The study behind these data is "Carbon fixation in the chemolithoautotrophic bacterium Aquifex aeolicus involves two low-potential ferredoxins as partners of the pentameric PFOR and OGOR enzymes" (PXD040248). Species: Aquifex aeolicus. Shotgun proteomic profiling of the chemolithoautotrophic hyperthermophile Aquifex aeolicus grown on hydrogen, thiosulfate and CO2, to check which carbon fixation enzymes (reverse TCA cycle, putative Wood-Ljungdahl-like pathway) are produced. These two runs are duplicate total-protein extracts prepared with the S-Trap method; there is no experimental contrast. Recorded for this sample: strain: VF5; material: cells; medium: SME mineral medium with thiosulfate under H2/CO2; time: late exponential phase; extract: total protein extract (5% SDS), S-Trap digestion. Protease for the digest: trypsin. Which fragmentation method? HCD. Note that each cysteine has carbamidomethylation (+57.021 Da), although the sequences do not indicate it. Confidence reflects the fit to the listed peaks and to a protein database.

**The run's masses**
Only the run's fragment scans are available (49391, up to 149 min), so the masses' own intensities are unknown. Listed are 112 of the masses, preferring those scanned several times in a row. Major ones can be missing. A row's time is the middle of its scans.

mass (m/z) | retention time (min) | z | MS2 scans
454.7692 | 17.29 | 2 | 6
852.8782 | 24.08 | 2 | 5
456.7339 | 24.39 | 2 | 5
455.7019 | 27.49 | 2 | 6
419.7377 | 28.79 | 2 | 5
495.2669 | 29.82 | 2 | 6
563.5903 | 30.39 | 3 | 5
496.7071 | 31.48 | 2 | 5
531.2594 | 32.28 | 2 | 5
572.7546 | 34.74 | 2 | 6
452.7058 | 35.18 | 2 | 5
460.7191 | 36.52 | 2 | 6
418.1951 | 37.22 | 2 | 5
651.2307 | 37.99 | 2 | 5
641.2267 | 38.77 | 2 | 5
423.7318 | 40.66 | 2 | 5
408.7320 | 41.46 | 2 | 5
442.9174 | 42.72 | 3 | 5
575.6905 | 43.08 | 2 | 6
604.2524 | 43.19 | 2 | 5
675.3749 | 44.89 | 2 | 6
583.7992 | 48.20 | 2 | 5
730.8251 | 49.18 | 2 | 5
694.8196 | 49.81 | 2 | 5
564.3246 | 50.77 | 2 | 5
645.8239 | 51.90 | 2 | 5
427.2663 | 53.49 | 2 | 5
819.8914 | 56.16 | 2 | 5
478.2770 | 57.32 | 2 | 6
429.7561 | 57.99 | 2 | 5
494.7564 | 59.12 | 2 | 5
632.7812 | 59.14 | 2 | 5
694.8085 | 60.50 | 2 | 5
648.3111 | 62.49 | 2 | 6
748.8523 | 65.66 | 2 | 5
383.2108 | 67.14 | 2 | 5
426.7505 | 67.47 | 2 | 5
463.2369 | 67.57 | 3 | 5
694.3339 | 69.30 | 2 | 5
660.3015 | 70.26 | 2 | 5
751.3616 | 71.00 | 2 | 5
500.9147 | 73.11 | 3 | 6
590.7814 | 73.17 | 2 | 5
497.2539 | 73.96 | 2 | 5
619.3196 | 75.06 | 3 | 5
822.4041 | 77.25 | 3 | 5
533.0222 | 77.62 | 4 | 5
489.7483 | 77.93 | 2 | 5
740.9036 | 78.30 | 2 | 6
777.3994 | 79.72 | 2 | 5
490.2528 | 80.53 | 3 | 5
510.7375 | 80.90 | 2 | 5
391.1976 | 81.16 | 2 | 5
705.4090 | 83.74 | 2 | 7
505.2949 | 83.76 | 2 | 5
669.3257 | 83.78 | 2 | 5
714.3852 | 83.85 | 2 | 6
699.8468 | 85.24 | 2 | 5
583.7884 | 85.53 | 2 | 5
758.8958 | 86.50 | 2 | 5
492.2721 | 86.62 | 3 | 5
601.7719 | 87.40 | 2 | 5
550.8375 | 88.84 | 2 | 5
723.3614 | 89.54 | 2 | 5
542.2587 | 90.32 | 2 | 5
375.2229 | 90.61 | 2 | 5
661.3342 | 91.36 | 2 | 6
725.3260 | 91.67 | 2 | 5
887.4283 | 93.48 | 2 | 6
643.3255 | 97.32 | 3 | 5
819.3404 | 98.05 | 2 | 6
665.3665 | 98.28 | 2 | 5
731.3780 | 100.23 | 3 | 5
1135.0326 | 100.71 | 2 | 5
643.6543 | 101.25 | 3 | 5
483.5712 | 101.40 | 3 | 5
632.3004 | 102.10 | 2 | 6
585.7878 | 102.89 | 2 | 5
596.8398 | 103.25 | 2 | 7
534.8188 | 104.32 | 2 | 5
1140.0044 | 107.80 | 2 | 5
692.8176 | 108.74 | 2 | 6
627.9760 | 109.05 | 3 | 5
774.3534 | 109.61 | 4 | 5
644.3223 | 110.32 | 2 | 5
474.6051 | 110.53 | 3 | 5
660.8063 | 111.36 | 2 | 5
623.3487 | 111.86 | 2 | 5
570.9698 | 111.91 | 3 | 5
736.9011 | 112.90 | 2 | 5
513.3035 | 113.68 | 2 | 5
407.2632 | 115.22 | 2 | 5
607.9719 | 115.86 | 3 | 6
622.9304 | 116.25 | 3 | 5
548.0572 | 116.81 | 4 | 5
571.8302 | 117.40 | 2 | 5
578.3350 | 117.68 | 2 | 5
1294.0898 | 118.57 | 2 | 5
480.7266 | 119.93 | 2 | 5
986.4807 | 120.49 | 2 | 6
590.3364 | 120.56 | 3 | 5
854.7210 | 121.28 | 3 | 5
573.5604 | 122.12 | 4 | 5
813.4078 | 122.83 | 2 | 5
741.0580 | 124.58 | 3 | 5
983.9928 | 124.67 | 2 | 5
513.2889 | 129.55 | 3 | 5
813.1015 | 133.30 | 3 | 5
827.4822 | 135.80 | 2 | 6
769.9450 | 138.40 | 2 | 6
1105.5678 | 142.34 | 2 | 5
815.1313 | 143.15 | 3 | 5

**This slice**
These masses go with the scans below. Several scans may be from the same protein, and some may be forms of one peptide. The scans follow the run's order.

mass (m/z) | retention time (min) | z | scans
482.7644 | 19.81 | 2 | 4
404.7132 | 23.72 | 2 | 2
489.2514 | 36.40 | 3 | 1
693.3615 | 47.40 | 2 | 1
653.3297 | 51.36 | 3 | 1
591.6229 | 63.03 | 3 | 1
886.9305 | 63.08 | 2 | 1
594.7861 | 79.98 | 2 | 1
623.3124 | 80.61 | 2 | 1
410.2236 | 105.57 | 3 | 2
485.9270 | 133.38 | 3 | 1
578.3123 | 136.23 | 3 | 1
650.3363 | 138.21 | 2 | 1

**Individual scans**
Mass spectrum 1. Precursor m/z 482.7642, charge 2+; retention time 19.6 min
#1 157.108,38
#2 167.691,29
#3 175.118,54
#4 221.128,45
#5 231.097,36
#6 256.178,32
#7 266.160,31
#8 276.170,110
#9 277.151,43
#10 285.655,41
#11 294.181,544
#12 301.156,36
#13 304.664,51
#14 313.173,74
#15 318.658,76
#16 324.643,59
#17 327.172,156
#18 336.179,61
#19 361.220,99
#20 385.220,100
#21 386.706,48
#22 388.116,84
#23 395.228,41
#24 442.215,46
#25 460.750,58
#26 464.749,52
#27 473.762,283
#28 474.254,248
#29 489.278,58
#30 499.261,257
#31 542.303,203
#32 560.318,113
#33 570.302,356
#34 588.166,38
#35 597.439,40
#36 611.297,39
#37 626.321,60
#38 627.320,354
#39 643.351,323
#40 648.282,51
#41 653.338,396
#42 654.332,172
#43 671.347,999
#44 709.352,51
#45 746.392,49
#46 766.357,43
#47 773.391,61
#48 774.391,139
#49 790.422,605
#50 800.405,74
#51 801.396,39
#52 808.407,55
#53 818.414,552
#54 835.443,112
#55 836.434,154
Top candidate: RVENATFK
Est. probability: 99%
Alternatives: none close
From: NYN domain-containing protein (aq_200, O66579)
Matched peaks: b2 256.18; y2-H2O 276.17; y2-NH3 277.15; b5^2 285.66; y2 294.18; b6-H2O^2 327.17; b6^2 336.18; b3 385.22; y3 395.23; precursor-H2O^2 473.76; precursor-NH3^2 474.25; b4 499.26; a5 542.30; b5 570.30; a6 643.35; b6-H2O 653.34; b6 671.35; y6 709.35; y7-H2O 790.42; b7-H2O 800.41; b7-NH3 801.40; b7 818.41

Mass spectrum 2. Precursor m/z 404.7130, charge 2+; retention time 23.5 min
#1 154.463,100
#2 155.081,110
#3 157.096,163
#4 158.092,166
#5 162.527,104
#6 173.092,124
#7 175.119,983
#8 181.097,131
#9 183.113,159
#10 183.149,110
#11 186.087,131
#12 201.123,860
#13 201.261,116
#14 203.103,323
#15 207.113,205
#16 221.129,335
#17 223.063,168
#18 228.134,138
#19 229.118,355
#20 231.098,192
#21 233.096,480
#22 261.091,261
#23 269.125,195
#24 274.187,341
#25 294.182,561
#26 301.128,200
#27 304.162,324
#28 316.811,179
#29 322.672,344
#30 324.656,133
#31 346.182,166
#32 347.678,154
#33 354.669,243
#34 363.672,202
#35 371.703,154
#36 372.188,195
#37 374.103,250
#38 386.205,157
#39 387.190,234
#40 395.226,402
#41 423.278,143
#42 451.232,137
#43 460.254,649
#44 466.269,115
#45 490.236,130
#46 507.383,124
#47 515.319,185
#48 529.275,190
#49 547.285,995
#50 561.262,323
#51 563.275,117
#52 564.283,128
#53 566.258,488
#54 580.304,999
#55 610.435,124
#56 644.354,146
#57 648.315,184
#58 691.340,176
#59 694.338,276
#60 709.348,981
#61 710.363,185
Against scan 1, this peptide measures about 156.10 Da lighter. Shared peaks include scan 1's y2, y3 and y6. Moved by the same mass: scan 1's b3 to 229.12 (b2 here).
Top candidate: VENATFK
Est. probability: 99%
Alternatives: none close
From: NYN domain-containing protein (aq_200, O66579)
Matched peaks: a2 201.12; b2 229.12; y2 294.18; y3 395.23; y4 466.27; y5-NH3 563.28; y5 580.30; y6-H2O 691.34; y6 709.35

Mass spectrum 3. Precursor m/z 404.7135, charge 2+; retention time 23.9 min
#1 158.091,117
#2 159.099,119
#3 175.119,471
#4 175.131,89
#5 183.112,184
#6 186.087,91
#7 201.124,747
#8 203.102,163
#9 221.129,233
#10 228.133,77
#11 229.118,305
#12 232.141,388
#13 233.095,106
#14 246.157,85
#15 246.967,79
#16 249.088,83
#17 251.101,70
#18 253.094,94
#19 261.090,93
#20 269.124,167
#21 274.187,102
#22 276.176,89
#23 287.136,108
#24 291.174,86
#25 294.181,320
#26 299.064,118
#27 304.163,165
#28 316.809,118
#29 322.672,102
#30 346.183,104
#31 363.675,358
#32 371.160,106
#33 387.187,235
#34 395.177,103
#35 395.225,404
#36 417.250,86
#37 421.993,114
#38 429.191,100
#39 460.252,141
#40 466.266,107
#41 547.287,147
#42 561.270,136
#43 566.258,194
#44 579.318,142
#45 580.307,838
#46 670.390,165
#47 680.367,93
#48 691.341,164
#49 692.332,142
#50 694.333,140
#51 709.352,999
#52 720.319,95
The same precursor as scan 2 and at about the same time. The peaks in common include scan 2's b2, y2, y3, y4, y5 and y6.
Top candidate: VENATFK
Est. probability: 99%
Alternatives: none close
From: NYN domain-containing protein (aq_200, O66579)
Matched peaks: a2 201.12; b2 229.12; int. NAT-H2O 269.12; int. NAT 287.14; y2 294.18; y3 395.23; y4 466.27; y5 580.31; y6-H2O 691.34; y6-NH3 692.33; y6 709.35

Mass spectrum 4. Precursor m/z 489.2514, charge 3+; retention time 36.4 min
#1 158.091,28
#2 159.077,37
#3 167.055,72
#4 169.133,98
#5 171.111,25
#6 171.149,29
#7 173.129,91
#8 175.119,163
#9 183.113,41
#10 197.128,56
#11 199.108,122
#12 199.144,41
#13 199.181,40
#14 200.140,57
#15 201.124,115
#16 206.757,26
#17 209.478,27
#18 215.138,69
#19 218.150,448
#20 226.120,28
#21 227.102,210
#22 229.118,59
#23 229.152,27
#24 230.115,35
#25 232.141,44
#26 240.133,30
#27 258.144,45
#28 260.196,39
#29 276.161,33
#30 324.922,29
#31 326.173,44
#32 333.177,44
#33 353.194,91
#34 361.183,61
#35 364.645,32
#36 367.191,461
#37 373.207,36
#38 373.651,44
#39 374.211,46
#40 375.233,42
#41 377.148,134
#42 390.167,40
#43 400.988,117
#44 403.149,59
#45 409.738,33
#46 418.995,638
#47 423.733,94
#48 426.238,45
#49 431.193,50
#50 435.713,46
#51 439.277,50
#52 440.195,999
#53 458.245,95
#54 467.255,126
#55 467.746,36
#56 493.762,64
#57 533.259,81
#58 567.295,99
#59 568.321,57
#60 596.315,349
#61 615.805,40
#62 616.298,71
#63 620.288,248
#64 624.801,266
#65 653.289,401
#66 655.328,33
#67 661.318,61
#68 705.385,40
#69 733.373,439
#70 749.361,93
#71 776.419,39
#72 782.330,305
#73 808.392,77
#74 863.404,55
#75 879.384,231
Top candidate: RPNVEHLSAEDAK
Est. probability: 99%
Alternatives: none close
From: Metallo-beta-lactamase domain-containing protein (aq_1625, O67548)
Matched peaks: y2-H2O 200.14; y2-NH3 201.12; y2 218.15; y3 333.18; b6^2 367.19; int. SAED 403.15; b7^2 423.73; y8^2 435.71; b8-H2O^2 458.25; b8^2 467.26; b9-H2O^2 493.76; y5 533.26; b10^2 567.30; a5 568.32; b5 596.32; b11-H2O^2 615.81; b11-NH3^2 616.30; y6 620.29; b11^2 624.80; y12^2 655.33; b6 733.37

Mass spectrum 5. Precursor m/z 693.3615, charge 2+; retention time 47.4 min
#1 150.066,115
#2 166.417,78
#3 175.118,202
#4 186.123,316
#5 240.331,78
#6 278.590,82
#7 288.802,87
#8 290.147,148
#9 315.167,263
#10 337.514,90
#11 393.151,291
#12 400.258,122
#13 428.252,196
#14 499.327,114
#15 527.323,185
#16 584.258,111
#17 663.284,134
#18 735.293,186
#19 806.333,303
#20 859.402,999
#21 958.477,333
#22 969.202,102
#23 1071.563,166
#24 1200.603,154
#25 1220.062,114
Top candidate: GKEIVPVEEEEK
Est. probability: 90%
Alternatives: none close
From: NYN domain-containing protein (aq_200, O66579)
Matched peaks: b2 186.12; b3 315.17; a4 400.26; b4 428.25; a5 499.33; b5 527.32; int. PVEEE 584.26; y5 663.28; y7 859.40; y8 958.48; y9 1071.56; y10 1200.60

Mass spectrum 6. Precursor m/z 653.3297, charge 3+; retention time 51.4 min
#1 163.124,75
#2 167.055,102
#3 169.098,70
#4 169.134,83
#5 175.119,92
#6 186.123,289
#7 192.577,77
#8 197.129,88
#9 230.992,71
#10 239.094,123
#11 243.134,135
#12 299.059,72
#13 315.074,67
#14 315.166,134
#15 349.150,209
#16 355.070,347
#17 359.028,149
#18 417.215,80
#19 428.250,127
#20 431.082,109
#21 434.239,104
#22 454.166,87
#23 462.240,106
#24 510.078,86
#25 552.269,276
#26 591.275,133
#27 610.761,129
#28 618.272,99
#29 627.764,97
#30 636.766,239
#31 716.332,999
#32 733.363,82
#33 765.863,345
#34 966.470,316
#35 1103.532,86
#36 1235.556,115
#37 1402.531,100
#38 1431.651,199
Compared with scan 5, this peptide measures about 572.26 Da heavier. Recurring here: scan 5's b2, b3 and b4. Moved by the same mass: scan 5's y7 to 1431.65 (y12 here).
Top candidate: GKEIVPVEEEEKGTEER
Est. probability: 90%
Alternatives: none close
From: NYN domain-containing protein (aq_200, O66579)
Matched peaks: b2-NH3 169.10; int. VP-CO 169.13; y1 175.12; b2 186.12; int. VP 197.13; int. EI 243.13; b3 315.17; b4 428.25; y5 591.28; y10^2 618.27; y12^2 716.33; y13^2 765.86; y12 1431.65

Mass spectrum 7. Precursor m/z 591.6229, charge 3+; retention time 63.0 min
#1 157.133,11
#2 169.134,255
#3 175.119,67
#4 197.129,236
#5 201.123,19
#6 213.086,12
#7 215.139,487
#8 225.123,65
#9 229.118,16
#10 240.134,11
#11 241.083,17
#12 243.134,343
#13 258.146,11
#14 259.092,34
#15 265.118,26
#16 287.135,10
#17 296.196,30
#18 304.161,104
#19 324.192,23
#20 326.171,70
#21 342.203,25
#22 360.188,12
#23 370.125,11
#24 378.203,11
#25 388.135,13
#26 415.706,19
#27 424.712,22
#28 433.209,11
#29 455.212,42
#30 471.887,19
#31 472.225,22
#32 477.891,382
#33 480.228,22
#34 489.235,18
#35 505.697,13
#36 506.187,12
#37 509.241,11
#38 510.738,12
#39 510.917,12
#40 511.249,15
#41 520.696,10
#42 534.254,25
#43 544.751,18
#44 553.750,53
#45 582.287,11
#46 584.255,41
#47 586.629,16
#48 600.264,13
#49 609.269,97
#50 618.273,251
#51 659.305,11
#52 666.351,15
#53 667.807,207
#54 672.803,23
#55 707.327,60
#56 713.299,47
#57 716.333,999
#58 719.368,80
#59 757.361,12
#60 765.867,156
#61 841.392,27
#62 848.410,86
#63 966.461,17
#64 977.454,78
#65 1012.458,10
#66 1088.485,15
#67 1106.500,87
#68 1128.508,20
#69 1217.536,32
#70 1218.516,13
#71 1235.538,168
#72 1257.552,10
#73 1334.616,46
Against scan 6, this peptide measures about 185.12 Da lighter. Recurring here: scan 6's y1, y10^2, y12^2 and y13^2. Shifted by that mass: that scan's b4 to 243.13 (b2 here).
Top candidate: EIVPVEEEEKGTEER
Est. probability: 99%
Alternatives: none close
From: NYN domain-containing protein (aq_200, O66579)
Matched peaks: int. VP-CO 169.13; y1 175.12; int. VP 197.13; int. VE-CO 201.12; a2 215.14; b2-H2O 225.12; int. VE 229.12; int. EK-H2O 240.13; int. EE-H2O 241.08; b2 243.13; int. EK 258.15; int. EE 259.09; y2-NH3 287.14; int. VPV 296.20; y2 304.16; b3-H2O 324.19; int. PVE 326.17; b3 342.20; y6^2 360.19; int. EEE-H2O 370.13; int. EEE 388.14; y7-H2O^2 415.71; y7^2 424.71; y3 433.21; int. PVEE 455.21; y12^3 477.89; y8-H2O^2 480.23; y8^2 489.24; y13^3 510.92; y13^3 isotope 511.25; y4 534.25; y9-H2O^2 544.75; y9^2 553.75; int. PVEEE 584.26; y10-H2O^2 609.27; y10^2 618.27; y11^2 667.81; y12-H2O^2 707.33; int. PVEEEE 713.30; y12^2 716.33; y6 719.37; y13-NH3^2 757.36; y13^2 765.87; y7 848.41; y8 977.45; y9-H2O 1088.49; y9 1106.50; y10-H2O 1217.54; y10-NH3 1218.52; y10 1235.54; y11 1334.62

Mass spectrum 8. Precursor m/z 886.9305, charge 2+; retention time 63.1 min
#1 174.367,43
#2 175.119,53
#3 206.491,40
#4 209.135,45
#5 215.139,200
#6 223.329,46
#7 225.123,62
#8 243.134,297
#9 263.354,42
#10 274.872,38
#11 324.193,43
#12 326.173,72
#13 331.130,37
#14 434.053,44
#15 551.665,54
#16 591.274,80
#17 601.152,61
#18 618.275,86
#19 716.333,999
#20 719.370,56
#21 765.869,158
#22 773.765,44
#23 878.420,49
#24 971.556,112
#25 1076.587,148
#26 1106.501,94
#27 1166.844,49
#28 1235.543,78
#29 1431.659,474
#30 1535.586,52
Same neutral mass as scan 7, in a different charge state and at about the same time. Shared peaks include that scan's b2, y1, y6, y9, y10, y10^2, y12^2 and y13^2.
Top candidate: EIVPVEEEEKGTEER
Est. probability: 99%
Alternatives: none close
From: NYN domain-containing protein (aq_200, O66579)
Matched peaks: y1 175.12; a2 215.14; b2-H2O 225.12; b2 243.13; b3-H2O 324.19; int. PVE 326.17; y5 591.27; y10^2 618.28; y12^2 716.33; y6 719.37; y13^2 765.87; precursor-NH3^2 878.42; y9 1106.50; y10 1235.54; y12 1431.66

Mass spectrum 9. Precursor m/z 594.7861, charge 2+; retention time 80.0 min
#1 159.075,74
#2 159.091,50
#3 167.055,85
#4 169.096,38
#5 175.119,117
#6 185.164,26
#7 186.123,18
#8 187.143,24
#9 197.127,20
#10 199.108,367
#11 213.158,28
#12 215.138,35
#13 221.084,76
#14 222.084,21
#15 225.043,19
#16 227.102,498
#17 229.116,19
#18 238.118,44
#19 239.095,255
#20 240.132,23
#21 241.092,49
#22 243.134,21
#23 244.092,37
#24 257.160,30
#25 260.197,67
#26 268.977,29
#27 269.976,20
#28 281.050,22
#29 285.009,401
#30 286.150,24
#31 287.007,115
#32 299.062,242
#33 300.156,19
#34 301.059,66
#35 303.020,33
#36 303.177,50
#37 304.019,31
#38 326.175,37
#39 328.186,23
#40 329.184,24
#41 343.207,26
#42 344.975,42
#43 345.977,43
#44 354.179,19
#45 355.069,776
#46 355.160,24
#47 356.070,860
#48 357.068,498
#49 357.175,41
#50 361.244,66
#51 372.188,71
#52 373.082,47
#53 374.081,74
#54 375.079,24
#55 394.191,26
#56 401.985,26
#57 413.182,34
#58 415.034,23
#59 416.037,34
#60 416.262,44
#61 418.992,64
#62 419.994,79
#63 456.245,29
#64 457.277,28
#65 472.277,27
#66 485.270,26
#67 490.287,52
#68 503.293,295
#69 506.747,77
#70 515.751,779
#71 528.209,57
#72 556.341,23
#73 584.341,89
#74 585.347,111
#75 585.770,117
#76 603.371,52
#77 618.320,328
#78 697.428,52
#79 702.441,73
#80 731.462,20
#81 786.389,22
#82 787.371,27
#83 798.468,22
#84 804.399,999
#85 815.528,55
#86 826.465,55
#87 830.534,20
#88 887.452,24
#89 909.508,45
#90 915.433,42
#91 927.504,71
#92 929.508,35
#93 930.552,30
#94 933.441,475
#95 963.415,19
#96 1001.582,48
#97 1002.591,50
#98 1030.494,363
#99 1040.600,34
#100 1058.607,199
Top candidate: GTPEWDSLQR
Est. probability: 99%
Alternatives: none close
From: NYN domain-containing protein (aq_200, O66579)
Matched peaks: b2 159.08; immonium W 159.09; y1 175.12; b3-H2O 238.12; y2-NH3 286.15; y2 303.18; int. SLQ 329.18; y6-NH3^2 394.19; int. PEW 413.18; y3 416.26; y4 503.29; y8-H2O^2 506.75; y8^2 515.75; int. PEWD 528.21; y5 618.32; y6-H2O 786.39; y6-NH3 787.37; y6 804.40; y7-H2O 915.43; y7 933.44; y8 1030.49

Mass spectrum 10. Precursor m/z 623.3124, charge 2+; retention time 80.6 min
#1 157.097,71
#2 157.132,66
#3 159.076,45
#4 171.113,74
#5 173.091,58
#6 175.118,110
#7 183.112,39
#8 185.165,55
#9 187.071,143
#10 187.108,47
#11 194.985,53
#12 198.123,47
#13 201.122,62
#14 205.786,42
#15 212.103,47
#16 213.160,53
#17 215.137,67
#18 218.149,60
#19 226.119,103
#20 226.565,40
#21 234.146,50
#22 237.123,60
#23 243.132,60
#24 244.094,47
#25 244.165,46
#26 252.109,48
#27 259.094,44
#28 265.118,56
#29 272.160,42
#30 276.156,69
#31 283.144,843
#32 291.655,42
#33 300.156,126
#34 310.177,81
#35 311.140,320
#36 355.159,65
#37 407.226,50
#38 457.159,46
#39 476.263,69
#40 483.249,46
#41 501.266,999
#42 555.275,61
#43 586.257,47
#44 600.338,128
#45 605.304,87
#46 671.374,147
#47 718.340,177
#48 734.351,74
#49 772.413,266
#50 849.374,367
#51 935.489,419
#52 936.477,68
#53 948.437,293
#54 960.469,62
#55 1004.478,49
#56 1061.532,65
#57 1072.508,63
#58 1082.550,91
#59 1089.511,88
Top candidate: YFYTAVPQEK
Est. probability: 99%
Alternatives: none close
From: NYN domain-containing protein (aq_200, O66579)
Matched peaks: int. AV 171.11; int. TA 173.09; int. PQ-CO 198.12; int. PQ 226.12; int. YT-CO 237.12; int. YT 265.12; int. TAV 272.16; y2 276.16; a2 283.14; b2 311.14; y4-H2O 483.25; y4 501.27; y5 600.34; y6 671.37; y7 772.41; y8 935.49; y9 1082.55

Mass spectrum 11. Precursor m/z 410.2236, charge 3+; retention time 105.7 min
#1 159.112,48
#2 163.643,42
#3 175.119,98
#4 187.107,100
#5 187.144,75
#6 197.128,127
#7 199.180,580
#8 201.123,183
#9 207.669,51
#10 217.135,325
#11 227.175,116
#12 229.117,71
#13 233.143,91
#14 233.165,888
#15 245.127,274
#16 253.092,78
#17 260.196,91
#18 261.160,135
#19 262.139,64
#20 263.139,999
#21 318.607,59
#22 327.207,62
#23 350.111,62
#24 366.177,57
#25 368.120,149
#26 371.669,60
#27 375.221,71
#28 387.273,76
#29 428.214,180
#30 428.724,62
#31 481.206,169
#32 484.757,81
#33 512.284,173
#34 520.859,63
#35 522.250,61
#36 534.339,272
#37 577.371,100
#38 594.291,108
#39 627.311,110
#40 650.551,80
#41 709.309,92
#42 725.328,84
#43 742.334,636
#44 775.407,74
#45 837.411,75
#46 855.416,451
Top candidate: FILLDDHLDK
Est. probability: 99%
Alternatives: none close
From: NYN domain-containing protein (aq_200, O66579)
Matched peaks: a2 233.17; b2 261.16; y2 262.14; int. DHL 366.18; int. DDH 368.12; y6^2 371.67; y3 375.22; y7^2 428.21; int. LDDH 481.21; y8^2 484.76; y4 512.28; y5 627.31; y6 742.33; y7-H2O 837.41; y7 855.42

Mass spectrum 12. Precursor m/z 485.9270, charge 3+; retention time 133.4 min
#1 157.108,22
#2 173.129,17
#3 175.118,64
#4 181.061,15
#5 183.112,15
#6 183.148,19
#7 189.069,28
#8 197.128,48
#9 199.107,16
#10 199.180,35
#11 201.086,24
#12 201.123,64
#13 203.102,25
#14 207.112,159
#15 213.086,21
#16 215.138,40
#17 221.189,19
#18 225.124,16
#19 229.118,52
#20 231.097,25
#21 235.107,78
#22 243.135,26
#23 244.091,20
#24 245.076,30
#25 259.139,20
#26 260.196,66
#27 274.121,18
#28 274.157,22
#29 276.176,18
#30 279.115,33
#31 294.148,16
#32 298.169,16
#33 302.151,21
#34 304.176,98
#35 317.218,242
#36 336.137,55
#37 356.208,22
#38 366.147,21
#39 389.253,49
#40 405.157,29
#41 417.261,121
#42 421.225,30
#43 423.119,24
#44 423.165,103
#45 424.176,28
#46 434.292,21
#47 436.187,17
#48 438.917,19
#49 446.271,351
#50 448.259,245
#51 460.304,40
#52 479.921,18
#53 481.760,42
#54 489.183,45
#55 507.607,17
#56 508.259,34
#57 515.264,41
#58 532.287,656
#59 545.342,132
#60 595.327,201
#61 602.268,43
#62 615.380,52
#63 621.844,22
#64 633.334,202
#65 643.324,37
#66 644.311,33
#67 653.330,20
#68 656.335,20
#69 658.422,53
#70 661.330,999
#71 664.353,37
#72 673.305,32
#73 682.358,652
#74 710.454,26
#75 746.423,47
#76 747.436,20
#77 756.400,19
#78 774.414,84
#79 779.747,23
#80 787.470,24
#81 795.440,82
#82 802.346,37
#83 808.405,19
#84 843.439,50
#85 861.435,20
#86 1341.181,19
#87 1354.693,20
Top candidate: RFLDELSFMGIK
Est. probability: 99%
Alternatives: none close
From: NYN domain-containing protein (aq_200, O66579)
Matched peaks: int. LS-CO 173.13; int. LS-H2O 183.11; int. MG 189.07; int. LS 201.12; int. SF-CO 207.11; int. EL-CO 215.14; int. EL-H2O 225.12; int. LD 229.12; int. SF 235.11; int. EL 243.14; int. DE 245.08; y2 260.20; int. FM 279.12; y5^2 298.17; int. MGI 302.15; b2 304.18; y3 317.22; int. FMG 336.14; int. SFM 366.15; b3 417.26; y4 448.26; precursor-H2O^3 479.92; b4-NH3 515.26; b4 532.29; y5 595.33; a5 633.33; b5-H2O 643.32; b5 661.33; y6-H2O 664.35; y6 682.36; a6 746.42; b6-H2O 756.40; b6 774.41; y7 795.44; b7-H2O 843.44

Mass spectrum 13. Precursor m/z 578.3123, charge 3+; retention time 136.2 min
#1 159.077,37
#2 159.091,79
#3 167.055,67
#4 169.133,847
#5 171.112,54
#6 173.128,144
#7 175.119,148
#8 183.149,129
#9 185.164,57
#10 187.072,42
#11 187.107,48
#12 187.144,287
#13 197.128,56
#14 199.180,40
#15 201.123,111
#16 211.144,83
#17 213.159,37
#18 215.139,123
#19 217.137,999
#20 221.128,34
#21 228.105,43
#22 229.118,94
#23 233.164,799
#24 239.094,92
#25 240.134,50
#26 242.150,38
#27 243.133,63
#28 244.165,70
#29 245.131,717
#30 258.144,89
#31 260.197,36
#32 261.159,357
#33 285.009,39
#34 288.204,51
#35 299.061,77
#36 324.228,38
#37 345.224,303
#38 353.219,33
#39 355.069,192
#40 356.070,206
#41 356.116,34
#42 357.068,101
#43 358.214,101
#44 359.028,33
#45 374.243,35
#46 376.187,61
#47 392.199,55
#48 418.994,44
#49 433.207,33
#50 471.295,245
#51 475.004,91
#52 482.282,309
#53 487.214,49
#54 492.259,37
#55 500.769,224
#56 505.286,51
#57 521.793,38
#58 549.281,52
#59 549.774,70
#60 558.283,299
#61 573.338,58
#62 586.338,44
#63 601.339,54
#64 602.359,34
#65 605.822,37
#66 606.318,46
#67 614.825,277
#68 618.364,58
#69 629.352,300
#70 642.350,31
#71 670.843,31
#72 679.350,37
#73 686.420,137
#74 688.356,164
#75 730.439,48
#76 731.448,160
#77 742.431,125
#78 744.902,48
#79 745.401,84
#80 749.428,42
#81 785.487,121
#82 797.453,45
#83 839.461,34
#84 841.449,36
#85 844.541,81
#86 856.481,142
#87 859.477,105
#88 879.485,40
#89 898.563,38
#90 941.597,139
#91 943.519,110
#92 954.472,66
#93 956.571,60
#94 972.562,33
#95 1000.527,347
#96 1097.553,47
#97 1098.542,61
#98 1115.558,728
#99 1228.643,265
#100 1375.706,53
Top candidate: LMIFIDGSNLFHGIR
Est. probability: 99%
Alternatives: none close
From: NYN domain-containing protein (aq_200, O66579)
Matched peaks: int. GI 171.11; y1 175.12; int. ID-CO 201.12; a2 217.14; int. ID 229.12; int. IF-CO 233.16; b2 245.13; int. IF 261.16; y2 288.20; y3 345.22; b3 358.21; int. IFI 374.24; int. FID 376.19; int. MIF 392.20; int. FIDG 433.21; y4 482.28; y9-NH3^2 492.26; y9^2 500.77; b4 505.29; y10-H2O^2 549.28; y10-NH3^2 549.77; y10^2 558.28; y11-H2O^2 605.82; y11-NH3^2 606.32; y11^2 614.83; b5 618.36; y5 629.35; y12-H2O^2 679.35; y12^2 688.36; y6 742.43; y13^2 744.90; y13^2 isotope 745.40; y7-NH3 839.46; y7 856.48; y8 943.52; y9 1000.53; y10-H2O 1097.55; y10-NH3 1098.54; y10 1115.56; y11 1228.64; y12 1375.71
Likely interfering peptide: GVTLVIEGVLR (2+, m/z 578.36): b3 258.14; y5 573.34; y6 686.42; y7 785.49

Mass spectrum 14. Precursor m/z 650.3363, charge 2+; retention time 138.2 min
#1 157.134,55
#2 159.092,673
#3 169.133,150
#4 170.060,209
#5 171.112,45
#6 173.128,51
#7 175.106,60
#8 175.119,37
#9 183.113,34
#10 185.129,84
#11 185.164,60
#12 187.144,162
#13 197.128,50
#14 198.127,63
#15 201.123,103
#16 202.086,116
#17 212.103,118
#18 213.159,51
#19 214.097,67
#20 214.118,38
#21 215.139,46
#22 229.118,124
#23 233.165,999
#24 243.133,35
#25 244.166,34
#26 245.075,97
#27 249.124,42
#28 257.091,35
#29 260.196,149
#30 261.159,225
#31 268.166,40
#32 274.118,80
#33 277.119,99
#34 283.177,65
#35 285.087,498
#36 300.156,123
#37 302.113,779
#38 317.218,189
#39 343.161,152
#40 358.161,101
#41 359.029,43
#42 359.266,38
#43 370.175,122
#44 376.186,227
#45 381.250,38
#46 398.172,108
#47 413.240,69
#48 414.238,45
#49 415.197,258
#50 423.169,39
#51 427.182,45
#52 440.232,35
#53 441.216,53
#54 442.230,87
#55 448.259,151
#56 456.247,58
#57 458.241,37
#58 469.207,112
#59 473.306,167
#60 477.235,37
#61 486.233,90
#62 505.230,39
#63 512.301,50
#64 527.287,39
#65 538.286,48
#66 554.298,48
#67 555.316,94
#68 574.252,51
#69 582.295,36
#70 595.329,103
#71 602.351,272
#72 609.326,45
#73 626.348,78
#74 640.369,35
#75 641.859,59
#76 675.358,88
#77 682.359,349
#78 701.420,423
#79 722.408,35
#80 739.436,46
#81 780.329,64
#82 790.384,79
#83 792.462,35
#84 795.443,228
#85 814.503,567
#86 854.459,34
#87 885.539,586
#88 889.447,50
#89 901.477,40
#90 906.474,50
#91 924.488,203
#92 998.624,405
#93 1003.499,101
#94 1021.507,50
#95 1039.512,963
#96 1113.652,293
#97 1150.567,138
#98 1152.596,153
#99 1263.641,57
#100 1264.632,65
Compared with scan 12, the neutral mass is about 156.10 Da lighter. The peaks in common include that scan's y2, y3, y4, y5, y6 and y7. Shifted by that mass: scan 12's b3 to 261.16 (b2 here), b4 to 376.19 (b3 here), b5 to 505.23 (b4 here).
Top candidate: FLDELSFMGIK
Est. probability: 99%
Alternatives: none close
From: NYN domain-containing protein (aq_200, O66579)
Matched peaks: a2 233.17; y2 260.20; b2 261.16; y3 317.22; int. LDE 358.16; b3 376.19; int. SFMG 423.17; y4 448.26; a4 477.24; b4 505.23; y5 595.33; y6 682.36; y7 795.44; y8-H2O 906.47; y8 924.49; y9-H2O 1021.51; y9 1039.51; y10 1152.60

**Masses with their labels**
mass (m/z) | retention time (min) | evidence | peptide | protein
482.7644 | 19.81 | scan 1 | RVENATFK | NYN domain-containing protein (O66579)
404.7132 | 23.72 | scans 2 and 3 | VENATFK | NYN domain-containing protein (O66579)
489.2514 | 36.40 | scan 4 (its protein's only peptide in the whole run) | RPNVEHLSAEDAK | Metallo-beta-lactamase domain-containing protein (O67548) (rests on one peptide)
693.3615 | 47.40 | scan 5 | GKEIVPVEEEEK | NYN domain-containing protein (O66579)
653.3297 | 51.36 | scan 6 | GKEIVPVEEEEKGTEER | NYN domain-containing protein (O66579)
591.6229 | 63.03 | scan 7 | EIVPVEEEEKGTEER | NYN domain-containing protein (O66579)
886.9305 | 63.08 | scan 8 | EIVPVEEEEKGTEER | NYN domain-containing protein (O66579)
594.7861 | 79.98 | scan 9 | GTPEWDSLQR | NYN domain-containing protein (O66579)
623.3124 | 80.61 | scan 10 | YFYTAVPQEK | NYN domain-containing protein (O66579)
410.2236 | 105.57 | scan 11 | FILLDDHLDK | NYN domain-containing protein (O66579)
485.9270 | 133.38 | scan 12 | RFLDELSFMGIK | NYN domain-containing protein (O66579)
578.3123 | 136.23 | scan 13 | LMIFIDGSNLFHGIR | NYN domain-containing protein (O66579)
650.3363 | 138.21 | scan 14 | FLDELSFMGIK | NYN domain-containing protein (O66579)

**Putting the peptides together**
- Scans 1, 2, 3, 5, 6, 7, 8, 9, 10, 11, 12, 13 and 14: 11 peptides of NYN domain-containing protein (aq_200, O66579). These scans cover residues 5-19, 44-53, 58-67, 70-81, 142-149, 163-172 and 179-195 of its 208 residues.